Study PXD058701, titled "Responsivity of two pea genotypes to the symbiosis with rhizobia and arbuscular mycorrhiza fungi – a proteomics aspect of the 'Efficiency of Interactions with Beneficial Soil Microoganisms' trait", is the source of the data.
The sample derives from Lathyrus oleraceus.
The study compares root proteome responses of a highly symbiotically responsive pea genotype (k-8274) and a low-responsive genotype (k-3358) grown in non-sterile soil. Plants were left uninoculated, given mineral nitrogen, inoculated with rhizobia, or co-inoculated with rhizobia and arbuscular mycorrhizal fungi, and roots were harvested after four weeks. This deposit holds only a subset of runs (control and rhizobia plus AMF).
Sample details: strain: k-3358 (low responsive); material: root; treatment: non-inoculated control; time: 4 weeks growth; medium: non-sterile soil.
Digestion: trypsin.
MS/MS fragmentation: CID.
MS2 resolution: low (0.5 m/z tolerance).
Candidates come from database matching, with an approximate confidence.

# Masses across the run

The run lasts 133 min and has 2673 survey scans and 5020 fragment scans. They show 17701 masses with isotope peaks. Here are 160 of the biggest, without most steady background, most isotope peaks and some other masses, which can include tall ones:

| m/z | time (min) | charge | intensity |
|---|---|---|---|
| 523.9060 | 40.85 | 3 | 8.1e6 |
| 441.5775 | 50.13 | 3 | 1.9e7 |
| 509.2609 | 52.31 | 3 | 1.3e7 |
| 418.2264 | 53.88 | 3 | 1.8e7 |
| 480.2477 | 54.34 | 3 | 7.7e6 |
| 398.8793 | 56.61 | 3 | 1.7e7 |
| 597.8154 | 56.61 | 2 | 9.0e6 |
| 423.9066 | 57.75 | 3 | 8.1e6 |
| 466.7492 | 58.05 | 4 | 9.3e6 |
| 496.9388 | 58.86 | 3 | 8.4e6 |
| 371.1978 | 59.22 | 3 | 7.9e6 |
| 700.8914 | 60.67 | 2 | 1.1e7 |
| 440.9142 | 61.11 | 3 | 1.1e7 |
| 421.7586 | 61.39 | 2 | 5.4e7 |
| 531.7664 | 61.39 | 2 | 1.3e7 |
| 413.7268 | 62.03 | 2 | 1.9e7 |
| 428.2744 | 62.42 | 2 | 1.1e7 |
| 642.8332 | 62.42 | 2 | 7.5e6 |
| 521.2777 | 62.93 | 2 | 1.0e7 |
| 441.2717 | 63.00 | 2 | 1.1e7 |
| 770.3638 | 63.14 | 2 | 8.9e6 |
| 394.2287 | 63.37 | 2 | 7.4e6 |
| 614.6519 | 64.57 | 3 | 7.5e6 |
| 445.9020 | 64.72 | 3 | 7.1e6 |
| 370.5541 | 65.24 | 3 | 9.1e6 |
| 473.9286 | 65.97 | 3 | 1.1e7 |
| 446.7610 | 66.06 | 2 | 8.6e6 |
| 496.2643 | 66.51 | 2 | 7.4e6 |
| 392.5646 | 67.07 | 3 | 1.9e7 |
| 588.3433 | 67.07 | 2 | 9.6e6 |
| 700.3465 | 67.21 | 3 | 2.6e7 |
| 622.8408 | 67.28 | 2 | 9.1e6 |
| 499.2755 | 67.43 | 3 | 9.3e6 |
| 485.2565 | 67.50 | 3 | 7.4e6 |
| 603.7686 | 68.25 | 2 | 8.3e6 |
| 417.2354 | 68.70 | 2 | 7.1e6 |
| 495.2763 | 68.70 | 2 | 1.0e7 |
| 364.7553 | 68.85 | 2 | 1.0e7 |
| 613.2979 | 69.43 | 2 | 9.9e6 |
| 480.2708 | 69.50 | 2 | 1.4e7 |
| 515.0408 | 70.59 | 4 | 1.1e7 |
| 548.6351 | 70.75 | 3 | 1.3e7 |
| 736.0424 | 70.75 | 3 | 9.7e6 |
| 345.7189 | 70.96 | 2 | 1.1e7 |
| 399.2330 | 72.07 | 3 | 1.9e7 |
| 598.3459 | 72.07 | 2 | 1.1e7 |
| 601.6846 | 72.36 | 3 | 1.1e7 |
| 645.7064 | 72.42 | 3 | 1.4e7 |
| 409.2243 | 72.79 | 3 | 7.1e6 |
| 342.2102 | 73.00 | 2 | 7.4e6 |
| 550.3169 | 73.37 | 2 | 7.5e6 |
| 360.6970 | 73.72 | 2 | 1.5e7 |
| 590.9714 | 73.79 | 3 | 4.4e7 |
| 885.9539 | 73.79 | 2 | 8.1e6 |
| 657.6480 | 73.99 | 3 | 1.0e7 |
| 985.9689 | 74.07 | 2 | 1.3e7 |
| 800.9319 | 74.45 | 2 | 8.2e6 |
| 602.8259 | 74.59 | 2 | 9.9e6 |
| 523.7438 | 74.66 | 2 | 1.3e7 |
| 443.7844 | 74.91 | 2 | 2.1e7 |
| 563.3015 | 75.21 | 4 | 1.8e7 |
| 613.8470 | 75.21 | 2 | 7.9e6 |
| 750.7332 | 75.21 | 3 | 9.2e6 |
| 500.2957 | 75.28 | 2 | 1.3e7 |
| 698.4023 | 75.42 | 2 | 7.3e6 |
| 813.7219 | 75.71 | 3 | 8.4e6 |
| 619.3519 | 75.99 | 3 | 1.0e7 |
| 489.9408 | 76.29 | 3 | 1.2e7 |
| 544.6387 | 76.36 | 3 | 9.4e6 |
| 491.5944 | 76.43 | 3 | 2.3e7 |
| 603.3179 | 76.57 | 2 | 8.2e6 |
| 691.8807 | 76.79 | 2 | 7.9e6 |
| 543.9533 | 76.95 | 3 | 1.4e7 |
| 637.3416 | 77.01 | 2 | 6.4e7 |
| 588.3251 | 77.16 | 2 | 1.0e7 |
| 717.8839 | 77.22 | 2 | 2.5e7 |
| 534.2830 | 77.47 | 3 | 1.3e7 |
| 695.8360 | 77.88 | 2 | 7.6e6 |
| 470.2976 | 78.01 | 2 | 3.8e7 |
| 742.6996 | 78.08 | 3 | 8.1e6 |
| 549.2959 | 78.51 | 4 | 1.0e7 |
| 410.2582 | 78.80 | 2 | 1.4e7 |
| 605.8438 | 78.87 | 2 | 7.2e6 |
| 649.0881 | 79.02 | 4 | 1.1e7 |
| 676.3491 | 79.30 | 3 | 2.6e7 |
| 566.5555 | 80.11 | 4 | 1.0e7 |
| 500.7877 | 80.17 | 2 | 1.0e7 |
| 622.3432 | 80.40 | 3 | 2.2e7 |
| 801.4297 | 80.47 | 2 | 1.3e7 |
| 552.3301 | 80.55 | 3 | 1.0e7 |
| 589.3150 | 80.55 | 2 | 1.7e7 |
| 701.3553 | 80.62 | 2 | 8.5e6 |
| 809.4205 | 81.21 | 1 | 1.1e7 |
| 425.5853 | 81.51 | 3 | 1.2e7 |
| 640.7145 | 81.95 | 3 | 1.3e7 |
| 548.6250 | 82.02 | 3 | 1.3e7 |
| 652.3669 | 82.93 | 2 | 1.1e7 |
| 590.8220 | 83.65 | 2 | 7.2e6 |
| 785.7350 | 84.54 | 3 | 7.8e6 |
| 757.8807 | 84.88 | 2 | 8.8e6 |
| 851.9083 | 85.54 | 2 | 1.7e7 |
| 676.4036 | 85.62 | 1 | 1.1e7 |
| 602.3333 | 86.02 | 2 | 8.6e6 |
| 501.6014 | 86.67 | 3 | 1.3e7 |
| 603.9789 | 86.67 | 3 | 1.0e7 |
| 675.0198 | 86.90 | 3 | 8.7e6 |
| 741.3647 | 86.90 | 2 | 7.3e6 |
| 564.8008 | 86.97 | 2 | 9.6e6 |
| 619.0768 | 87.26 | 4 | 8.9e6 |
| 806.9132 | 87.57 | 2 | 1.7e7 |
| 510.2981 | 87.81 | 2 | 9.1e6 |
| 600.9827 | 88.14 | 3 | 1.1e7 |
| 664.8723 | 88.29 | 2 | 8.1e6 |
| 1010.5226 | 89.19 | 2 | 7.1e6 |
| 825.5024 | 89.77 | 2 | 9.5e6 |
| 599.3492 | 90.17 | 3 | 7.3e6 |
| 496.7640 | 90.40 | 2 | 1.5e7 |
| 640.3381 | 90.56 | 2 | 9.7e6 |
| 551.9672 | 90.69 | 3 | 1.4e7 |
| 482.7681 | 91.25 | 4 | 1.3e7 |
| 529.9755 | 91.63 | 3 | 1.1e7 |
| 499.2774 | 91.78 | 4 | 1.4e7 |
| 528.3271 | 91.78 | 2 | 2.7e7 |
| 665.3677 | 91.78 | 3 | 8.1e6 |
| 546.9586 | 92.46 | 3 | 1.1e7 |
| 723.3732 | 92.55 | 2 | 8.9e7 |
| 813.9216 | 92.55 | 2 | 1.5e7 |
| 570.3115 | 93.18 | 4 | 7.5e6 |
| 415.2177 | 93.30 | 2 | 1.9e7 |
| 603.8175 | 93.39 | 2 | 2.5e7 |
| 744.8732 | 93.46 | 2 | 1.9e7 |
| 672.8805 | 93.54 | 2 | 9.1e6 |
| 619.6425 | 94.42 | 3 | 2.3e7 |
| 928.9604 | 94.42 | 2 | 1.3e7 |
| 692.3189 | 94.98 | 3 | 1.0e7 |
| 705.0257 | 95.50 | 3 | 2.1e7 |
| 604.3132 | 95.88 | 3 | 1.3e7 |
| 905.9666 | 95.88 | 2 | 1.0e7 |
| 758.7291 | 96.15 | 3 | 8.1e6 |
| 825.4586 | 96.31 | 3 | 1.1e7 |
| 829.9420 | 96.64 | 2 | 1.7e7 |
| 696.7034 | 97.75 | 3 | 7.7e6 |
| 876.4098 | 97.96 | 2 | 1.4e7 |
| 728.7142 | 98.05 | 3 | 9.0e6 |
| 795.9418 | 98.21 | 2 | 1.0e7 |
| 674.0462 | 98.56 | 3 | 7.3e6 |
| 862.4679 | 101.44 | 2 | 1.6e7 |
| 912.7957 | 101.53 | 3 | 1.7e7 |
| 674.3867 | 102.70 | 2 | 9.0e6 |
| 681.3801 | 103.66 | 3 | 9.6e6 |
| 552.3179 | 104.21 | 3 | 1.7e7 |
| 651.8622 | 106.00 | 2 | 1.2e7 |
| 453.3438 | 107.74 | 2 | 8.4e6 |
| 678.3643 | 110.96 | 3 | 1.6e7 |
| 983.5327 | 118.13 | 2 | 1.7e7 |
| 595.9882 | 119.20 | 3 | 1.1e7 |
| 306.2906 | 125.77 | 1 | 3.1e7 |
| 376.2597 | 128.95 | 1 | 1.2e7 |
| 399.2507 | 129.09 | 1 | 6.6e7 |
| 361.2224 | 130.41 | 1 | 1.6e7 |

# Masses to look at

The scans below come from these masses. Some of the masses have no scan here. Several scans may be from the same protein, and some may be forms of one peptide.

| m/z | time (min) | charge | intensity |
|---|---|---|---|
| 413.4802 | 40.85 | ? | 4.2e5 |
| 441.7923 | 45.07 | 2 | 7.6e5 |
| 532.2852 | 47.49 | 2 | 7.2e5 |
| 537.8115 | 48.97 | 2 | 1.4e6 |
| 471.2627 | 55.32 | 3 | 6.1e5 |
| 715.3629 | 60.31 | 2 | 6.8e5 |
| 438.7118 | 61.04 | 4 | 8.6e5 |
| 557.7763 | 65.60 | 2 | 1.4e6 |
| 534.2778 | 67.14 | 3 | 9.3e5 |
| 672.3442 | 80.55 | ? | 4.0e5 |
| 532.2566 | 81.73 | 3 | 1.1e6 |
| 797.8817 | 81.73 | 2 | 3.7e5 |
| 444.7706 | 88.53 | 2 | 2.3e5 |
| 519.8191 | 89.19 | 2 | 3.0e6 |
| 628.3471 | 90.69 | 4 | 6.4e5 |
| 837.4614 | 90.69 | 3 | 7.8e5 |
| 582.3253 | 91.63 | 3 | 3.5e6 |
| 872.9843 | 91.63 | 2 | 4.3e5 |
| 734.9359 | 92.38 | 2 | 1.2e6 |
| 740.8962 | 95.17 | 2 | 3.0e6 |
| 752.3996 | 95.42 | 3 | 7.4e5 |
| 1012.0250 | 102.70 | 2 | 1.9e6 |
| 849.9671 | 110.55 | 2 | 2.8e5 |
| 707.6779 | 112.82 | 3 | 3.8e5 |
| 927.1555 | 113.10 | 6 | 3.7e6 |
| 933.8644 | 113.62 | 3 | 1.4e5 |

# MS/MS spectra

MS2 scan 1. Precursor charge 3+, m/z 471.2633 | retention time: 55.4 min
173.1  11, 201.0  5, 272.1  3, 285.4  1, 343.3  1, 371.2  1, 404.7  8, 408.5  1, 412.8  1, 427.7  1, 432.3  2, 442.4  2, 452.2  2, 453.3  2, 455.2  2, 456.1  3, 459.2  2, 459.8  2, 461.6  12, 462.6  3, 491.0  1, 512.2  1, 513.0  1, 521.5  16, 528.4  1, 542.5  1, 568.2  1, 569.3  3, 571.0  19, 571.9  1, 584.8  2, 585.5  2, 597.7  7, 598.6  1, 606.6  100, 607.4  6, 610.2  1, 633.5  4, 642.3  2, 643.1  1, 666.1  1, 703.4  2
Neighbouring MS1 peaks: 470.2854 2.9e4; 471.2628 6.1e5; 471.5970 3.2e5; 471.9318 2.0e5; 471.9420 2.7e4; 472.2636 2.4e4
Matched peaks:
569.3	y5
521.5	y9^2
571.0	y10^2 +V
606.6	y11^2 +A
404.7	y11^3
442.4	y12^3 +L
201.0	b2 +SL
272.1	b3 +A
633.5	b12^2
173.1	a2
Hits:
  SLAVMNKVHGVEK (very strong)

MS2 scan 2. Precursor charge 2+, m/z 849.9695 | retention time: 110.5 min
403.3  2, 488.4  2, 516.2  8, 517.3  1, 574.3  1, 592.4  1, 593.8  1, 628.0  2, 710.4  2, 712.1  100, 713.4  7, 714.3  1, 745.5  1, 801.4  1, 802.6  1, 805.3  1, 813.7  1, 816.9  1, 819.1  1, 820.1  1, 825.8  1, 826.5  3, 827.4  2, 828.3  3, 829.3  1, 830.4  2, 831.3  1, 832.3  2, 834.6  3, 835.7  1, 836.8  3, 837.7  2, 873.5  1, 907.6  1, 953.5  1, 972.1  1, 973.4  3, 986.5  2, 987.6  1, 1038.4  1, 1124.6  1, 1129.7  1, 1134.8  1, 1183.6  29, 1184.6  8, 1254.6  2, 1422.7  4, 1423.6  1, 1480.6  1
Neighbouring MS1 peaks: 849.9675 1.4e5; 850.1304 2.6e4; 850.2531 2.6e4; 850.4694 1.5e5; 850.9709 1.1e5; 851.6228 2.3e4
Matched peaks:
713.4	y6
826.5	y7 +L
973.4	y8 +F
1183.6	y10 +PI
1254.6	y11 +A
628.0	y11^2
1422.7	y13 +PA
712.1	y13^2
516.2	b5
873.5	b8 +PIF
986.5	b9 +L
517.3	b5 iso1
714.3	y6 iso1
827.4	y7 iso1
987.6	b9 iso1
1184.6	y10 iso1
1423.6	y13 iso1
Hits:
  YIPAAPIFLPEGPWK (strong)

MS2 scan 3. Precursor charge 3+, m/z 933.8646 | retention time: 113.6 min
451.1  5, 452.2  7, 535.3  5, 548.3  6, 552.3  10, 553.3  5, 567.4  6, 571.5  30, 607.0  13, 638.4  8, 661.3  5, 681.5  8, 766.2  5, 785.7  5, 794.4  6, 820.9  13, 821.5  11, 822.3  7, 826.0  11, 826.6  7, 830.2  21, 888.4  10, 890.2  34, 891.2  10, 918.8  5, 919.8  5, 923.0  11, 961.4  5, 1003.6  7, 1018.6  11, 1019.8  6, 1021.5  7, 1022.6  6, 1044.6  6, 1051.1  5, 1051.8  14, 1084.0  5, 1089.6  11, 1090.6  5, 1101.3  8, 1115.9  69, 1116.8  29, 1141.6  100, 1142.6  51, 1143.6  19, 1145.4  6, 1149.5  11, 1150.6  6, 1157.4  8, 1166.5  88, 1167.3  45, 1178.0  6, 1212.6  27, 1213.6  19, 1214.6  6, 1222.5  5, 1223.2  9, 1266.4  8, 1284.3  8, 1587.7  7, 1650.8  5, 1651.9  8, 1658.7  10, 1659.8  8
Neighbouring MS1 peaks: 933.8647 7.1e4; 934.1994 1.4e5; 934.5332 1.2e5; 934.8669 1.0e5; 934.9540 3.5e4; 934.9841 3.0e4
Matched peaks:
548.3	y5
661.3	y6 +L
888.4	y8 +NI
1044.6	y10 +GV
1141.6	y11 +P
571.5	y11^2
1212.6	y12 +A
607.0	y12^2
1650.8	y16
826.0	y16^2
890.2	y17^2 +K
1115.9	y21^2
1166.5	y22^2 +T
1266.4	y24^2 +SI
1021.5	b10
1149.5	b11 +K
681.5	b13^2 +PD
1587.7	b15 +LI
794.4	b15^2
1658.7	b16 +A
830.2	b16^2
451.1	b5-H2O
452.2	b5-NH3
552.3	b6-H2O
820.9	b16-H2O^2
1022.6	b10 iso1
1142.6	y11 iso1
1150.6	b11 iso1
1213.6	y12 iso1
1659.8	b16 iso1
Hits:
  GPNSITPQILKPDLIAPGVNILAGWSK (very strong)

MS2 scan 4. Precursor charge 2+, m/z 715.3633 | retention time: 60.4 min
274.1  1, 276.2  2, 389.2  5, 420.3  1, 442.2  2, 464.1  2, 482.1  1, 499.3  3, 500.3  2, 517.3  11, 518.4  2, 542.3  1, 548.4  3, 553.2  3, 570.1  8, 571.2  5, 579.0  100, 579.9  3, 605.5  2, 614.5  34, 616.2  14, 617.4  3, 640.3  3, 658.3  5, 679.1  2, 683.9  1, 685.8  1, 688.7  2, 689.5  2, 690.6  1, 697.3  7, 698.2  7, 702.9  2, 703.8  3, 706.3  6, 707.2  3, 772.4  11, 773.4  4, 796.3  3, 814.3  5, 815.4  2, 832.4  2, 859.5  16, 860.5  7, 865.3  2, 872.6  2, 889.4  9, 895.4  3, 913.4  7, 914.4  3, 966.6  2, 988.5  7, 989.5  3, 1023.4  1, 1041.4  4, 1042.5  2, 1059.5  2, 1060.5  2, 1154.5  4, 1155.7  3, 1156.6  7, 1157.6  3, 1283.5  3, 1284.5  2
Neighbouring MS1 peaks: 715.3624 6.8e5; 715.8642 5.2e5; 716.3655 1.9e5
Matched peaks:
389.2	y3 +IEK
517.3	y4 +Q
616.2	y5 +V
772.4	y7 +GV
859.5	y8 +S
988.5	y9 +E
1059.5	y10 +A
1156.6	y11 +P
579.0	y11^2
614.5	y12^2 +A
571.2	b6
658.3	b7 +S
814.3	b9 +GV
913.4	b10 +V
1041.4	b11 +Q
1154.5	b12 +I
1283.5	b13 +E
499.3	y4-H2O
553.2	b6-H2O
640.3	b7-H2O
697.3	b8-H2O
796.3	b9-H2O
895.4	b10-H2O
570.1	y11-H2O^2 or y11-NH3^2
706.3	p-H2O^2
518.4	y4 iso1
617.4	y5 iso1
773.4	y7 iso1
815.4	b9 iso1
860.5	y8 iso1
914.4	b10 iso1
989.5	y9 iso1
1060.5	y10 iso1
1155.7	b12 iso1
1157.6	y11 iso1
1284.5	b13 iso1
Hits:
  SDAPAESGVVQIEK (very strong)

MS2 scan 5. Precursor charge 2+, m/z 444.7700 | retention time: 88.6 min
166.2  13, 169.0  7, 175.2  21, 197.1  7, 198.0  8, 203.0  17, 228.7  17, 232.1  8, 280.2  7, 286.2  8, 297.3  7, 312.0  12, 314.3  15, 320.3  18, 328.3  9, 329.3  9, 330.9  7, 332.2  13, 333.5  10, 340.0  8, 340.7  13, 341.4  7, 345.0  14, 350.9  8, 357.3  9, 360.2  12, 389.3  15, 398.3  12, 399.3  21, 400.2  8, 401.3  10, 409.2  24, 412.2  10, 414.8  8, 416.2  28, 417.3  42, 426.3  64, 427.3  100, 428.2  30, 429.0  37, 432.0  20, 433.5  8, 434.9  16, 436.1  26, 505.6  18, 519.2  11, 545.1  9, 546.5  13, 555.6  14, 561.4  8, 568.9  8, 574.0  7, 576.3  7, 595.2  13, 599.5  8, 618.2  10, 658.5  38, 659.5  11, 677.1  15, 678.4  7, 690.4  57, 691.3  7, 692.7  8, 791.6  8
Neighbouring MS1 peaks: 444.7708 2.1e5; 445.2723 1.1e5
Matched peaks:
175.2	y1 +R
232.1	y2 +G
658.5	y6
328.3	y3-NH3
436.1	p-H2O^2
659.5	y6 iso1
Hits:
  MVLSILGR (weak)

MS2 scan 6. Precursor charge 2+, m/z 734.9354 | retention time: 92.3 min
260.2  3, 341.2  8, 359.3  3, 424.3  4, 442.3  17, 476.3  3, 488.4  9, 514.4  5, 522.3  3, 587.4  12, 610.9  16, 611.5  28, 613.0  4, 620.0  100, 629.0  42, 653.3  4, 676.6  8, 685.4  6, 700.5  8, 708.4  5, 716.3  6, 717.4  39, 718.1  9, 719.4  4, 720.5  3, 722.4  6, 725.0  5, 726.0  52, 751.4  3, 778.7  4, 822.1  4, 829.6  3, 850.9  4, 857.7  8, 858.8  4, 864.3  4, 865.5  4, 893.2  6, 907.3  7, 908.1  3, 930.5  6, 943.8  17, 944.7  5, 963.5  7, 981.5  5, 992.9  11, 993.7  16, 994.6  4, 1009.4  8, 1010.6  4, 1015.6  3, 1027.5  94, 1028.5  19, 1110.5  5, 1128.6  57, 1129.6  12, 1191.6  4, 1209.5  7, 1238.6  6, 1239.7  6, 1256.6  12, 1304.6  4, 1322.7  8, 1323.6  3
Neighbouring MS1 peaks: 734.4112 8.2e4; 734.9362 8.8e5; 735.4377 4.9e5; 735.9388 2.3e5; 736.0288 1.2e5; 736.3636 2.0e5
Matched peaks:
260.2	y2 +IK
359.3	y3 +V
488.4	y4 +E
587.4	y5 +V
700.5	y6 +I
829.6	y7 +E
930.5	y8 +T
1027.5	y9 +P
514.4	y9^2
1128.6	y10 +T
1256.6	y11 +Q
629.0	y11^2
685.4	y12^2 +L
341.2	b3 +VLQ
442.3	b4 +T
981.5	b9
1110.5	b10 +E
1209.5	b11 +V
1322.7	b12 +I
1238.6	y11-H2O
620.0	y11-H2O^2
676.6	y12-H2O^2
424.3	b4-H2O
522.3	b5-NH3
751.4	b7-H2O
865.5	b8-NH3
963.5	b9-H2O
1191.6	b11-H2O
1304.6	b12-H2O
726.0	p-H2O^2
1028.5	y9 iso1
1129.6	y10 iso1
1323.6	b12 iso1
Hits:
  VLQTPTEIVEVIK (very strong)

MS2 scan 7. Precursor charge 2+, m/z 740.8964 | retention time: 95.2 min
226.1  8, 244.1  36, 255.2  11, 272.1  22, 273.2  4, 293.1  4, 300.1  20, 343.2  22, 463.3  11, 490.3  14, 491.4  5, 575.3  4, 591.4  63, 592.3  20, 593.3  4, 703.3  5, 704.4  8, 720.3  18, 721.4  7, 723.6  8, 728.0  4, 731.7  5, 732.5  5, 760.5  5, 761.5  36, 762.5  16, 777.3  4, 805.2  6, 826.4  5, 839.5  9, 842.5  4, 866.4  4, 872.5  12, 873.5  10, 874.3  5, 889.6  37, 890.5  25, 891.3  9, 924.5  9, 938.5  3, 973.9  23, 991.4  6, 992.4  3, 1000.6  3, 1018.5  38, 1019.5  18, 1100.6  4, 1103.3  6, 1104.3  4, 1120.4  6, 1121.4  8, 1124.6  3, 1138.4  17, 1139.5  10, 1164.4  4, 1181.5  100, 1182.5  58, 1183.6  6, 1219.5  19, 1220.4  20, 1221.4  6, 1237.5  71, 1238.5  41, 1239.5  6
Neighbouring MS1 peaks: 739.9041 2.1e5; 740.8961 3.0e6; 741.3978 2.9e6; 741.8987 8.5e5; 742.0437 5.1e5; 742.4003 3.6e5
Matched peaks:
244.1	y2 +PK
343.2	y3 +V
490.3	y4 +F
591.4	y5 +T
704.4	y6 +I
761.5	y7 +G
889.6	y8 +Q
1018.5	y9 +E
1181.5	y10 +Y
300.1	b2 +WL
463.3	b3 +Y
720.3	b5 +EQ
777.3	b6 +G
890.5	b7 +I
991.4	b8 +T
1138.4	b9 +F
226.1	y2-H2O
1000.6	y9-H2O
703.3	b5-NH3
1120.4	b9-H2O
272.1	a2
872.5	y8-NH3 or b7-H2O
491.4	y4 iso1
721.4	b5 iso1
762.5	y7 iso1
891.3	b7 iso1
992.4	b8 iso1
1019.5	y9 iso1
1139.5	b9 iso1
1182.5	y10 iso1
Hits:
  WLYEQGITFVPK (very strong)

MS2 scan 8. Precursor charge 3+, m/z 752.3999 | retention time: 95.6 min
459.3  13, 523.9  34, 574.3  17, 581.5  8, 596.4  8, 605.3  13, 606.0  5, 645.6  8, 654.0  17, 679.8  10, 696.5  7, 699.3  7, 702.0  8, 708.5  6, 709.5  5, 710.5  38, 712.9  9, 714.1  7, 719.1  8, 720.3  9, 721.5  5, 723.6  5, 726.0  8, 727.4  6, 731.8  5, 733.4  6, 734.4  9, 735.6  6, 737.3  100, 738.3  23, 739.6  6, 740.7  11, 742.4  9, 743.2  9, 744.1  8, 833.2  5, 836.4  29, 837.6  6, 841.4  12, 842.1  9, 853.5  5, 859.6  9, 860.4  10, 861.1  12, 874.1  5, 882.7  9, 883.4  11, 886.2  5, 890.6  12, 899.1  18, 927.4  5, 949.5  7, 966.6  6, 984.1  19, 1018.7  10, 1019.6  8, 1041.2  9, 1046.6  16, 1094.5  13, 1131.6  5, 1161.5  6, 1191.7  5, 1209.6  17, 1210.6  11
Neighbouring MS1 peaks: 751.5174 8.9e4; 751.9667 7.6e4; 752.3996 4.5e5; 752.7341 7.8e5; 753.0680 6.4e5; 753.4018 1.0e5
Matched peaks:
459.3	y4
574.3	y5 +D
737.3	y6 +Y
836.4	y7 +V
1046.6	y9 +PL
523.9	y9^2
1161.5	y10 +D
581.5	y10^2
645.6	y11^2 +Q
853.5	b7
966.6	b8 +I
1094.5	b9 +Q
1209.6	b10 +D
605.3	b10^2
654.0	b11^2 +P
710.5	b12^2 +L
841.4	b14^2 +VY
899.1	b15^2 +D
984.1	b17^2 +GL
1041.2	b18^2 +N
1191.7	b10-H2O
596.4	b10-H2O^2
738.3	y6 iso1
837.6	y7 iso1
1210.6	b10 iso1
Hits:
  VLIFHNEIQDPLVYDGLNR (very strong)

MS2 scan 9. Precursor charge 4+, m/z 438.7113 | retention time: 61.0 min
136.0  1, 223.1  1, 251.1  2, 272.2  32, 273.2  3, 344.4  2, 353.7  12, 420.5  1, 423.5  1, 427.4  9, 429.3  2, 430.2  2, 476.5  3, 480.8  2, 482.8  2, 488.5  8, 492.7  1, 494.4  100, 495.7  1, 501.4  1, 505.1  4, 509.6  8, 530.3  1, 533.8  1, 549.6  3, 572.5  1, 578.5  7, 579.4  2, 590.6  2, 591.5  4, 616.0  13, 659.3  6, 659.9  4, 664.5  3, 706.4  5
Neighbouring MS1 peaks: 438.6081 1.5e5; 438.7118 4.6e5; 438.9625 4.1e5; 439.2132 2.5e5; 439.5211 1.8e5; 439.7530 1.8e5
Matched peaks: nothing assigned
Hits: no peptide assigned

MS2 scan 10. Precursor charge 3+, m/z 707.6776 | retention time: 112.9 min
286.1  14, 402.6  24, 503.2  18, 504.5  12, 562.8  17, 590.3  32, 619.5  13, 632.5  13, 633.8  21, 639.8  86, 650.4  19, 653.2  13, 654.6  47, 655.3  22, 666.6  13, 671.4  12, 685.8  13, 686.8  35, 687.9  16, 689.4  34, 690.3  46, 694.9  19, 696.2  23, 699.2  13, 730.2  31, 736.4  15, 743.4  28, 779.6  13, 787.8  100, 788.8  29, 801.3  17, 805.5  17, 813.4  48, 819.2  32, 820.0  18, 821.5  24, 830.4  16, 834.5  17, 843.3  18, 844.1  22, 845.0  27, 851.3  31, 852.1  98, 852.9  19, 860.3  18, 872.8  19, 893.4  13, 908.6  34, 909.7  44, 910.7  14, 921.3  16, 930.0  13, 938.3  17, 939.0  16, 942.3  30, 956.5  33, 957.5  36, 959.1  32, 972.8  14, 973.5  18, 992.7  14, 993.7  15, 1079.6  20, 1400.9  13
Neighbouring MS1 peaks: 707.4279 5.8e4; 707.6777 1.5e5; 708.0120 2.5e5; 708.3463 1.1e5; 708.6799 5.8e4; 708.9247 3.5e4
Matched peaks:
503.2	y5
650.4	y6 +F
813.4	y7 +Y
942.3	y8 +E
685.8	y12^2
845.0	y15^2 +GDF
909.7	y16^2 +E
959.1	y17^2 +V
639.8	y17^3
590.3	b11^2
654.6	b12^2 +E
736.4	b13^2 +Y
938.3	b17^2
286.1	b3-H2O
Hits:
  GFVEGDFEKVAEYFDAAVK (very strong)

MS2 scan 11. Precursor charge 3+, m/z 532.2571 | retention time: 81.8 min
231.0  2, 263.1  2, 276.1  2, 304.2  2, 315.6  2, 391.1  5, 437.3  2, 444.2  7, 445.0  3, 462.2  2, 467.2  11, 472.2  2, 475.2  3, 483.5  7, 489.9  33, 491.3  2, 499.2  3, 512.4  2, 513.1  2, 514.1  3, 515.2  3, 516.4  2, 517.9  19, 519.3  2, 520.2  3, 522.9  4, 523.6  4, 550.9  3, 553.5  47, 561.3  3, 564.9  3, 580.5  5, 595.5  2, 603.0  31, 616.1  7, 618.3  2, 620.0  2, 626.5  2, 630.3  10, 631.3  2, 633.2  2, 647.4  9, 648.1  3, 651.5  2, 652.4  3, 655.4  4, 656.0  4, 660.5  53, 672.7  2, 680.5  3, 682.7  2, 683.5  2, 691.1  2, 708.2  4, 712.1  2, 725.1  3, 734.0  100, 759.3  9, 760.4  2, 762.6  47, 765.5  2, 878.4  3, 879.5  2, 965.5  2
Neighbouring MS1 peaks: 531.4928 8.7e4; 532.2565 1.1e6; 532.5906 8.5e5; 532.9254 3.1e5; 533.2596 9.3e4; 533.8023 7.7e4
Matched peaks:
304.2	y2 +ER
467.2	y3 +Y
630.3	y4 +Y
759.3	y5 +E
444.2	y6^2 +K
517.9	y7^2 +F
553.5	y8^2 +A
603.0	y9^2 +V
660.5	y10^2 +D
734.0	y11^2 +F
489.9	y11^3
762.6	y12^2 +G
276.1	b3 +AGF
391.1	b4 +D
561.3	b6 +VA
708.2	b7 +F
965.5	b9 +KE
564.9	b10^2 +Y
631.3	y4 iso1
760.4	y5 iso1
Hits:
  AGFDVAFKEYYER (very strong)

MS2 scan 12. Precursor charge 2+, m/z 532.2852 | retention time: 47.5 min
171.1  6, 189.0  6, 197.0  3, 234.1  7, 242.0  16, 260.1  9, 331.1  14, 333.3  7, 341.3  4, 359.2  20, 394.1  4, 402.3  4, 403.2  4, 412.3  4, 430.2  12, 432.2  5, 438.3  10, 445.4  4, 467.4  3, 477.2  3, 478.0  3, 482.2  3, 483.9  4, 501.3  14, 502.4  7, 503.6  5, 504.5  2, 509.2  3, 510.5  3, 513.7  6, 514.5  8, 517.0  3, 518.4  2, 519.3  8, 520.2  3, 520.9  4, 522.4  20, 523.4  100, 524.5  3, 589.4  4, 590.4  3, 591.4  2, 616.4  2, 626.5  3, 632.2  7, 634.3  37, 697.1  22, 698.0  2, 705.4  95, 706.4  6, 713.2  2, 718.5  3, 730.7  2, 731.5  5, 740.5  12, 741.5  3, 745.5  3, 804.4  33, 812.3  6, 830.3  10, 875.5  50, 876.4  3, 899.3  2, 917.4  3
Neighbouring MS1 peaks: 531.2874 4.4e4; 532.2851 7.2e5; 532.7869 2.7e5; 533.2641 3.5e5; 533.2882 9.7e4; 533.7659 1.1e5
Matched peaks:
234.1	y2 +SK
333.3	y3 +V
432.2	y4 +V
519.3	y5 +S
634.3	y6 +D
705.4	y7 +A
804.4	y8 +V
875.5	y9 +A
438.3	y9^2
189.0	b2 +ST
260.1	b3 +A
359.2	b4 +V
430.2	b5 +A
632.2	b7 +DS
830.3	b9 +VV
917.4	b10 +S
501.3	y5-H2O
616.4	y6-H2O
171.1	b2-H2O
242.0	b3-H2O
341.3	b4-H2O
713.2	b8-H2O
899.3	b10-H2O
331.1	a4
523.4	p-H2O^2
520.2	y5 iso1
706.4	y7 iso1
876.4	y9 iso1
Hits:
  STAVADSVVSK (very strong)

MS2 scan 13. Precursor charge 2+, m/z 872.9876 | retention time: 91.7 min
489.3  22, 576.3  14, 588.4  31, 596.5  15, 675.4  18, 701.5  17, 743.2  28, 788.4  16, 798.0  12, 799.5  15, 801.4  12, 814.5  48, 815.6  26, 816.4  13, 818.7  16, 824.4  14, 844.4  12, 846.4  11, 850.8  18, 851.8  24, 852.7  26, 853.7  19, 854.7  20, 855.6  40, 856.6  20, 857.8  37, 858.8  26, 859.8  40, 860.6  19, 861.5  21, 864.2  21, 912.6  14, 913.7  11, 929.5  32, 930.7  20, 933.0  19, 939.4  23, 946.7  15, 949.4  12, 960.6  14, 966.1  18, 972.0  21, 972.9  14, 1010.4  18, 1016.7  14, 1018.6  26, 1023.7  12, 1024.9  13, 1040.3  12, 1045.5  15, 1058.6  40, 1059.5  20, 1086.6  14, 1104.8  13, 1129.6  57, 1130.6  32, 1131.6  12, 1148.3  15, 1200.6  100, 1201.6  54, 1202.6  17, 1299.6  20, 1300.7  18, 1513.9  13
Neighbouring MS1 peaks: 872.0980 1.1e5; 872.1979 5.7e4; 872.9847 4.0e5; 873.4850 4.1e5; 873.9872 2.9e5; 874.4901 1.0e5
Matched peaks:
489.3	y4
588.4	y5 +V
701.5	y6 +I
814.5	y7 +L
929.5	y8 +D
1058.6	y9 +E
1129.6	y10 +A
1200.6	y11 +A
1299.6	y12 +V
743.2	y14^2 +NA
1513.9	b14
788.4	a8
864.2	p-H2O^2
815.6	y7 iso1
930.7	y8 iso1
1059.5	y9 iso1
1130.6	y10 iso1
1201.6	y11 iso1
1300.7	y12 iso1
Hits:
  LFNAVAAEDLIVKEGR (very strong)

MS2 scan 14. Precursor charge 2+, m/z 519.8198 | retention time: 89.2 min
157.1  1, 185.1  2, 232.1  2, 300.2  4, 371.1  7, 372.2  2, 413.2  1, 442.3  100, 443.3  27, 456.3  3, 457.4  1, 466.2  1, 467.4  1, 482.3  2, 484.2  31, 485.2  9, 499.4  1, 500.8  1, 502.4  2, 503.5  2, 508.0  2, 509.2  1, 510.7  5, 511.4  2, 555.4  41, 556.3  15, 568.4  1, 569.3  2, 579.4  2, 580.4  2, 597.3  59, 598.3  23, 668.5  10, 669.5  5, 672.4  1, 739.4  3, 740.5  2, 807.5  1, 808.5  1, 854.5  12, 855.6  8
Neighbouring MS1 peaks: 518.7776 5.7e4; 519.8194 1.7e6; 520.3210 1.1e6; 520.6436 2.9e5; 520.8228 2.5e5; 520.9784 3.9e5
Matched peaks: nothing assigned
Hits: no reliable match

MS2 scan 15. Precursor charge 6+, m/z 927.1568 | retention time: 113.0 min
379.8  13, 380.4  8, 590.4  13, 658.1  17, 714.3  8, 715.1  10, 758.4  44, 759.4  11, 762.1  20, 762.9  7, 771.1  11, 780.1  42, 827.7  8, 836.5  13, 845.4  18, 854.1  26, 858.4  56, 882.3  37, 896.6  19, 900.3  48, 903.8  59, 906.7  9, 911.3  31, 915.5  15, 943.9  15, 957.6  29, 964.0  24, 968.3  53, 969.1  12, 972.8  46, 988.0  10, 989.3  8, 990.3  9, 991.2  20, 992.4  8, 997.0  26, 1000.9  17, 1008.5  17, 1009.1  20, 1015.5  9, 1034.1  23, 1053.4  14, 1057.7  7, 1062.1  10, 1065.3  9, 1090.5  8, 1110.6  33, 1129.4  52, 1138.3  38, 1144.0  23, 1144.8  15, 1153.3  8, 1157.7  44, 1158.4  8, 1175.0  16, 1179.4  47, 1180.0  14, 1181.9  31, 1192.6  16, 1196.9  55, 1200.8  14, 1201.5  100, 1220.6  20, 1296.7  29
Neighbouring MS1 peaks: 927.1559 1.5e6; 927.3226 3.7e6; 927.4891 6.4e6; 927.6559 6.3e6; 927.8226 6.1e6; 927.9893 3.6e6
Matched peaks: nothing assigned
Hits: unknown

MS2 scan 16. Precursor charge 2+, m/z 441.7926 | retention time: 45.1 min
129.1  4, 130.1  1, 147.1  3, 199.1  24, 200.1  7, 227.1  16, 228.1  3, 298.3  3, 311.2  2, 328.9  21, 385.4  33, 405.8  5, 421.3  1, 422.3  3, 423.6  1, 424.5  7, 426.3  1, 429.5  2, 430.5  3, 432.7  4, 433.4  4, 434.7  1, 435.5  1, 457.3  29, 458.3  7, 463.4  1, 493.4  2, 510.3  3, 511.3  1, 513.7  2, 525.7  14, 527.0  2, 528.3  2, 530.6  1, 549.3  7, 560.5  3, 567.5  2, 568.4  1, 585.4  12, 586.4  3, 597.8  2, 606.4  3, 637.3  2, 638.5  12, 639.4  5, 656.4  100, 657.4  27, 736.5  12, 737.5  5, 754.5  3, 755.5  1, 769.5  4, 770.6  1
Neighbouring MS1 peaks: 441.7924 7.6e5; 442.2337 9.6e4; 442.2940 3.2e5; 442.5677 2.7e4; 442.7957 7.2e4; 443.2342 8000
Matched peaks:
147.1	y1 +K
457.3	y4 +PNV
585.4	y5 +K
656.4	y6 +A
328.9	y6^2
769.5	y7 +L
385.4	y7^2
227.1	b2 +LL
298.3	b3 +A
637.3	b6 +KPN
736.5	b7 +V
129.1	y1-H2O
199.1	a2
458.3	y4 iso1
586.4	y5 iso1
657.4	y6 iso1
737.5	b7 iso1
770.6	y7 iso1
Hits:
  LLAKPNVK (very strong)

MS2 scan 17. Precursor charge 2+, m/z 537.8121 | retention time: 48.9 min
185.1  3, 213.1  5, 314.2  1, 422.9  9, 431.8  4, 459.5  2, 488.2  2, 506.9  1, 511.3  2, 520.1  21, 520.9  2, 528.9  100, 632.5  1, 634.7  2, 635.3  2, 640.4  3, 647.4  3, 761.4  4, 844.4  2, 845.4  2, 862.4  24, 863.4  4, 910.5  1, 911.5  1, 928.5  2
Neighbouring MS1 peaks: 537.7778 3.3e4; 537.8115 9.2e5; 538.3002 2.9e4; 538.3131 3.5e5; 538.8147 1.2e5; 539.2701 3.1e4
Matched peaks:
459.5	y4
647.4	y6 +TS
761.4	y7 +N
862.4	y8 +T
431.8	y8^2
213.1	b2 +VL
314.2	b3 +T
928.5	b9
844.4	y8-H2O
845.4	y8-NH3
422.9	y8-H2O^2
511.3	b5-H2O
910.5	b9-H2O
185.1	a2
528.9	p-H2O^2
863.4	y8 iso1
Hits:
  VLTNTSAQIK (very strong)

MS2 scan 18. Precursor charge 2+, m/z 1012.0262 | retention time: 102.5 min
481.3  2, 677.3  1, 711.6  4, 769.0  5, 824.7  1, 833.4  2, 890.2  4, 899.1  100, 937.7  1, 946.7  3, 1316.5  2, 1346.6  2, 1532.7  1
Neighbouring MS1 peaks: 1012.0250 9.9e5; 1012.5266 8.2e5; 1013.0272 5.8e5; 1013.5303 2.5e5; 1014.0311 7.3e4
Matched peaks:
677.3	y5
1316.5	y11
899.1	y16^2
1346.6	b13
1532.7	b14 +W
Hits:
  LIPGPTKPSLNDLWDDEI (strong)

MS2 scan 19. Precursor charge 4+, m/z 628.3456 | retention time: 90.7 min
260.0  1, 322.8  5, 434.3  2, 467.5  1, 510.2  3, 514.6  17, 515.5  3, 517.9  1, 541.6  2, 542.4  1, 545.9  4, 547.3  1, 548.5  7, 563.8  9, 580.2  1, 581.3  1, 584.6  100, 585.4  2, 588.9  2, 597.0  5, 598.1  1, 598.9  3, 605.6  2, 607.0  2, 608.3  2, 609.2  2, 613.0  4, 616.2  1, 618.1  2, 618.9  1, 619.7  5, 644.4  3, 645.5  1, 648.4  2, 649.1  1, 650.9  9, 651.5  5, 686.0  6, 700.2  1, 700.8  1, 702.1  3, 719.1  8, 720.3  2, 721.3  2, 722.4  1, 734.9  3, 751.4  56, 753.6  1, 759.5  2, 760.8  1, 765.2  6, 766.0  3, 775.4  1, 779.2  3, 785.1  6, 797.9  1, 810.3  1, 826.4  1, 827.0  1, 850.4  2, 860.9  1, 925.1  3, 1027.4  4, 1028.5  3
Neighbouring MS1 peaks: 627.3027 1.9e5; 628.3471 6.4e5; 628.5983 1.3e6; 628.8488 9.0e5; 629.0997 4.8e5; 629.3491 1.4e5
Matched peaks:
644.4	y5
322.8	y5^2
545.9	y9^2
650.9	y11^2 +PL
719.1	y19^3
751.4	y20^3 +P
721.3	b8-H2O
645.5	y5 iso1
722.4	b8-H2O iso1
Hits:
  TGTPVGLIEDKVPLPGYEPPFRK (strong)

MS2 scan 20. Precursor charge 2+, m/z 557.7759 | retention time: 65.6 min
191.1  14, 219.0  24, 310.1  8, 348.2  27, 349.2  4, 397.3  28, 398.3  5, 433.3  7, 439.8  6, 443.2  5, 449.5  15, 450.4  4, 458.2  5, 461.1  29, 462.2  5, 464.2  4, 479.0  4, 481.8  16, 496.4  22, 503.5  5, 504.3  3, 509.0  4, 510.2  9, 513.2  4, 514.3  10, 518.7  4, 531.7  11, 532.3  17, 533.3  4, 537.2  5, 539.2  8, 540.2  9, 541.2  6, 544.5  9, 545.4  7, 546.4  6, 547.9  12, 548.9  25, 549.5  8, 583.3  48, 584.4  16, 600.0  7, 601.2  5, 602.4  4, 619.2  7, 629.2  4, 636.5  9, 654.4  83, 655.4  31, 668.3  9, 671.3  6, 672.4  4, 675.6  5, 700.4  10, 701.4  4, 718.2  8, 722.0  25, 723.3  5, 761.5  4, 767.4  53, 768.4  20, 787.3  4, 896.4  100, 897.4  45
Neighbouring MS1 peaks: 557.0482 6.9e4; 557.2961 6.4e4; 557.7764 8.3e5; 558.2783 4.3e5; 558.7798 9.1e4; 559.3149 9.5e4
Matched peaks:
310.1	y2 +YK
397.3	y3 +S
496.4	y4 +V
583.3	y5 +S
654.4	y6 +A
767.4	y7 +I
896.4	y8 +E
219.0	b2 +SM
348.2	b3 +E
461.1	b4 +I
532.3	b5 +A
619.2	b6 +S
443.2	b4-H2O
700.4	b7-H2O
787.3	b8-H2O
191.1	a2
433.3	a4
514.3	b5-H2O or y9^2
548.9	p-H2O^2
398.3	y3 iso1
462.2	b4 iso1
533.3	b5 iso1
584.4	y5 iso1
655.4	y6 iso1
701.4	b7-H2O iso1
768.4	y7 iso1
897.4	y8 iso1
Hits:
  SMEIASVSYK (very strong)

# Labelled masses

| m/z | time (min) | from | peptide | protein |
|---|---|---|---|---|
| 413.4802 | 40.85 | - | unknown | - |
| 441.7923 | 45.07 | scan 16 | LLAKPNVK | THI1 |
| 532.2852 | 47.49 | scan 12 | STAVADSVVSK | Sieve element occlusion (A0A9D4W9K0) |
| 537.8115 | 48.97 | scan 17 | VLTNTSAQIK | NADP-dependent oxidoreductase domain-containing protein (A0A9D4Y8Q0) |
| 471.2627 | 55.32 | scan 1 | SLAVMNKVHGVEK | Sieve element occlusion (A0A9D4W9K0) |
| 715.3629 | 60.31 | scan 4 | SDAPAESGVVQIEK | Sieve element occlusion (A0A9D4W9K0) |
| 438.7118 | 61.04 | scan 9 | unknown | - |
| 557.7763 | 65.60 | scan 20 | SMEIASVSYK | Sieve element occlusion (A0A9D4W9K0) |
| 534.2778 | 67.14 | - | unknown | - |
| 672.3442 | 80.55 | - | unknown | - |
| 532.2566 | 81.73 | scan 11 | AGFDVAFKEYYER | Sieve element occlusion (A0A9D4W9K0) |
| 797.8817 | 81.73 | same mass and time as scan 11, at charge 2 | AGFDVAFKEYYER | Sieve element occlusion (A0A9D4W9K0) |
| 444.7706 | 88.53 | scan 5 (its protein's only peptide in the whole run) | MVLSILGR (uncertain) | Uncharacterized protein (A0A9D4XKY1), if the peptide is right (rests on one peptide) |
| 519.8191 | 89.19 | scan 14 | unknown | - |
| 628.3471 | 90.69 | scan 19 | TGTPVGLIEDKVPLPGYEPPFRK | Sieve element occlusion (A0A9D4W9K0) |
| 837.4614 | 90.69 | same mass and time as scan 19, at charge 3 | TGTPVGLIEDKVPLPGYEPPFRK | Sieve element occlusion (A0A9D4W9K0) |
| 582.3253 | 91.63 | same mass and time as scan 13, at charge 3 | LFNAVAAEDLIVKEGR | THI1 |
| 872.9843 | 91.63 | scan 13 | LFNAVAAEDLIVKEGR | THI1 |
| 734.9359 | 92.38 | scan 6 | VLQTPTEIVEVIK | Sieve element occlusion (A0A9D4W9K0) |
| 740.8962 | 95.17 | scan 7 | WLYEQGITFVPK | NADP-dependent oxidoreductase domain-containing protein (A0A9D4Y8Q0) |
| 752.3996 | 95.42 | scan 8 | VLIFHNEIQDPLVYDGLNR | Sieve element occlusion (A0A9D4W9K0) |
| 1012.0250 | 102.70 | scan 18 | LIPGPTKPSLNDLWDDEI | NADP-dependent oxidoreductase domain-containing protein (A0A9D4Y8Q0) |
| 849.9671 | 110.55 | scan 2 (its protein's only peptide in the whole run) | YIPAAPIFLPEGPWK | glutamate N-acetyltransferase (A0A9D4W3I3) (rests on one peptide) |
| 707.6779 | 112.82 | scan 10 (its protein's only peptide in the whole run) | GFVEGDFEKVAEYFDAAVK | Serine hydroxymethyltransferase (A0A9D4YA55) (rests on one peptide) |
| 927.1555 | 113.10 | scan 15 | unknown | - |
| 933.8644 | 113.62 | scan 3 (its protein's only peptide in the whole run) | GPNSITPQILKPDLIAPGVNILAGWSK | Subtilisin-like protease SBT1.7 (A0A9D4XD04) (rests on one peptide) |

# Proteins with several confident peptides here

- Scans 1, 4, 6, 8, 11, 12, 19 and 20: 8 peptides of Sieve element occlusion (KIW84_063245, A0A9D4W9K0). These scans cover residues 81-114, 181-193, 309-340, 634-646, 681-690 and 700-713 of its 715 residues.
- Scans 7, 17 and 18: 3 peptides of NADP-dependent oxidoreductase domain-containing protein (KIW84_020077, A0A9D4Y8Q0). These scans cover residues 10-19, 252-263 and 297-314 of its 314 residues.
- Scans 13 and 16: 2 peptides of Thiamine thiazole synthase, chloroplastic (THI1, A0A9D4WFD5). These scans cover residues 176-199 of its 353 residues.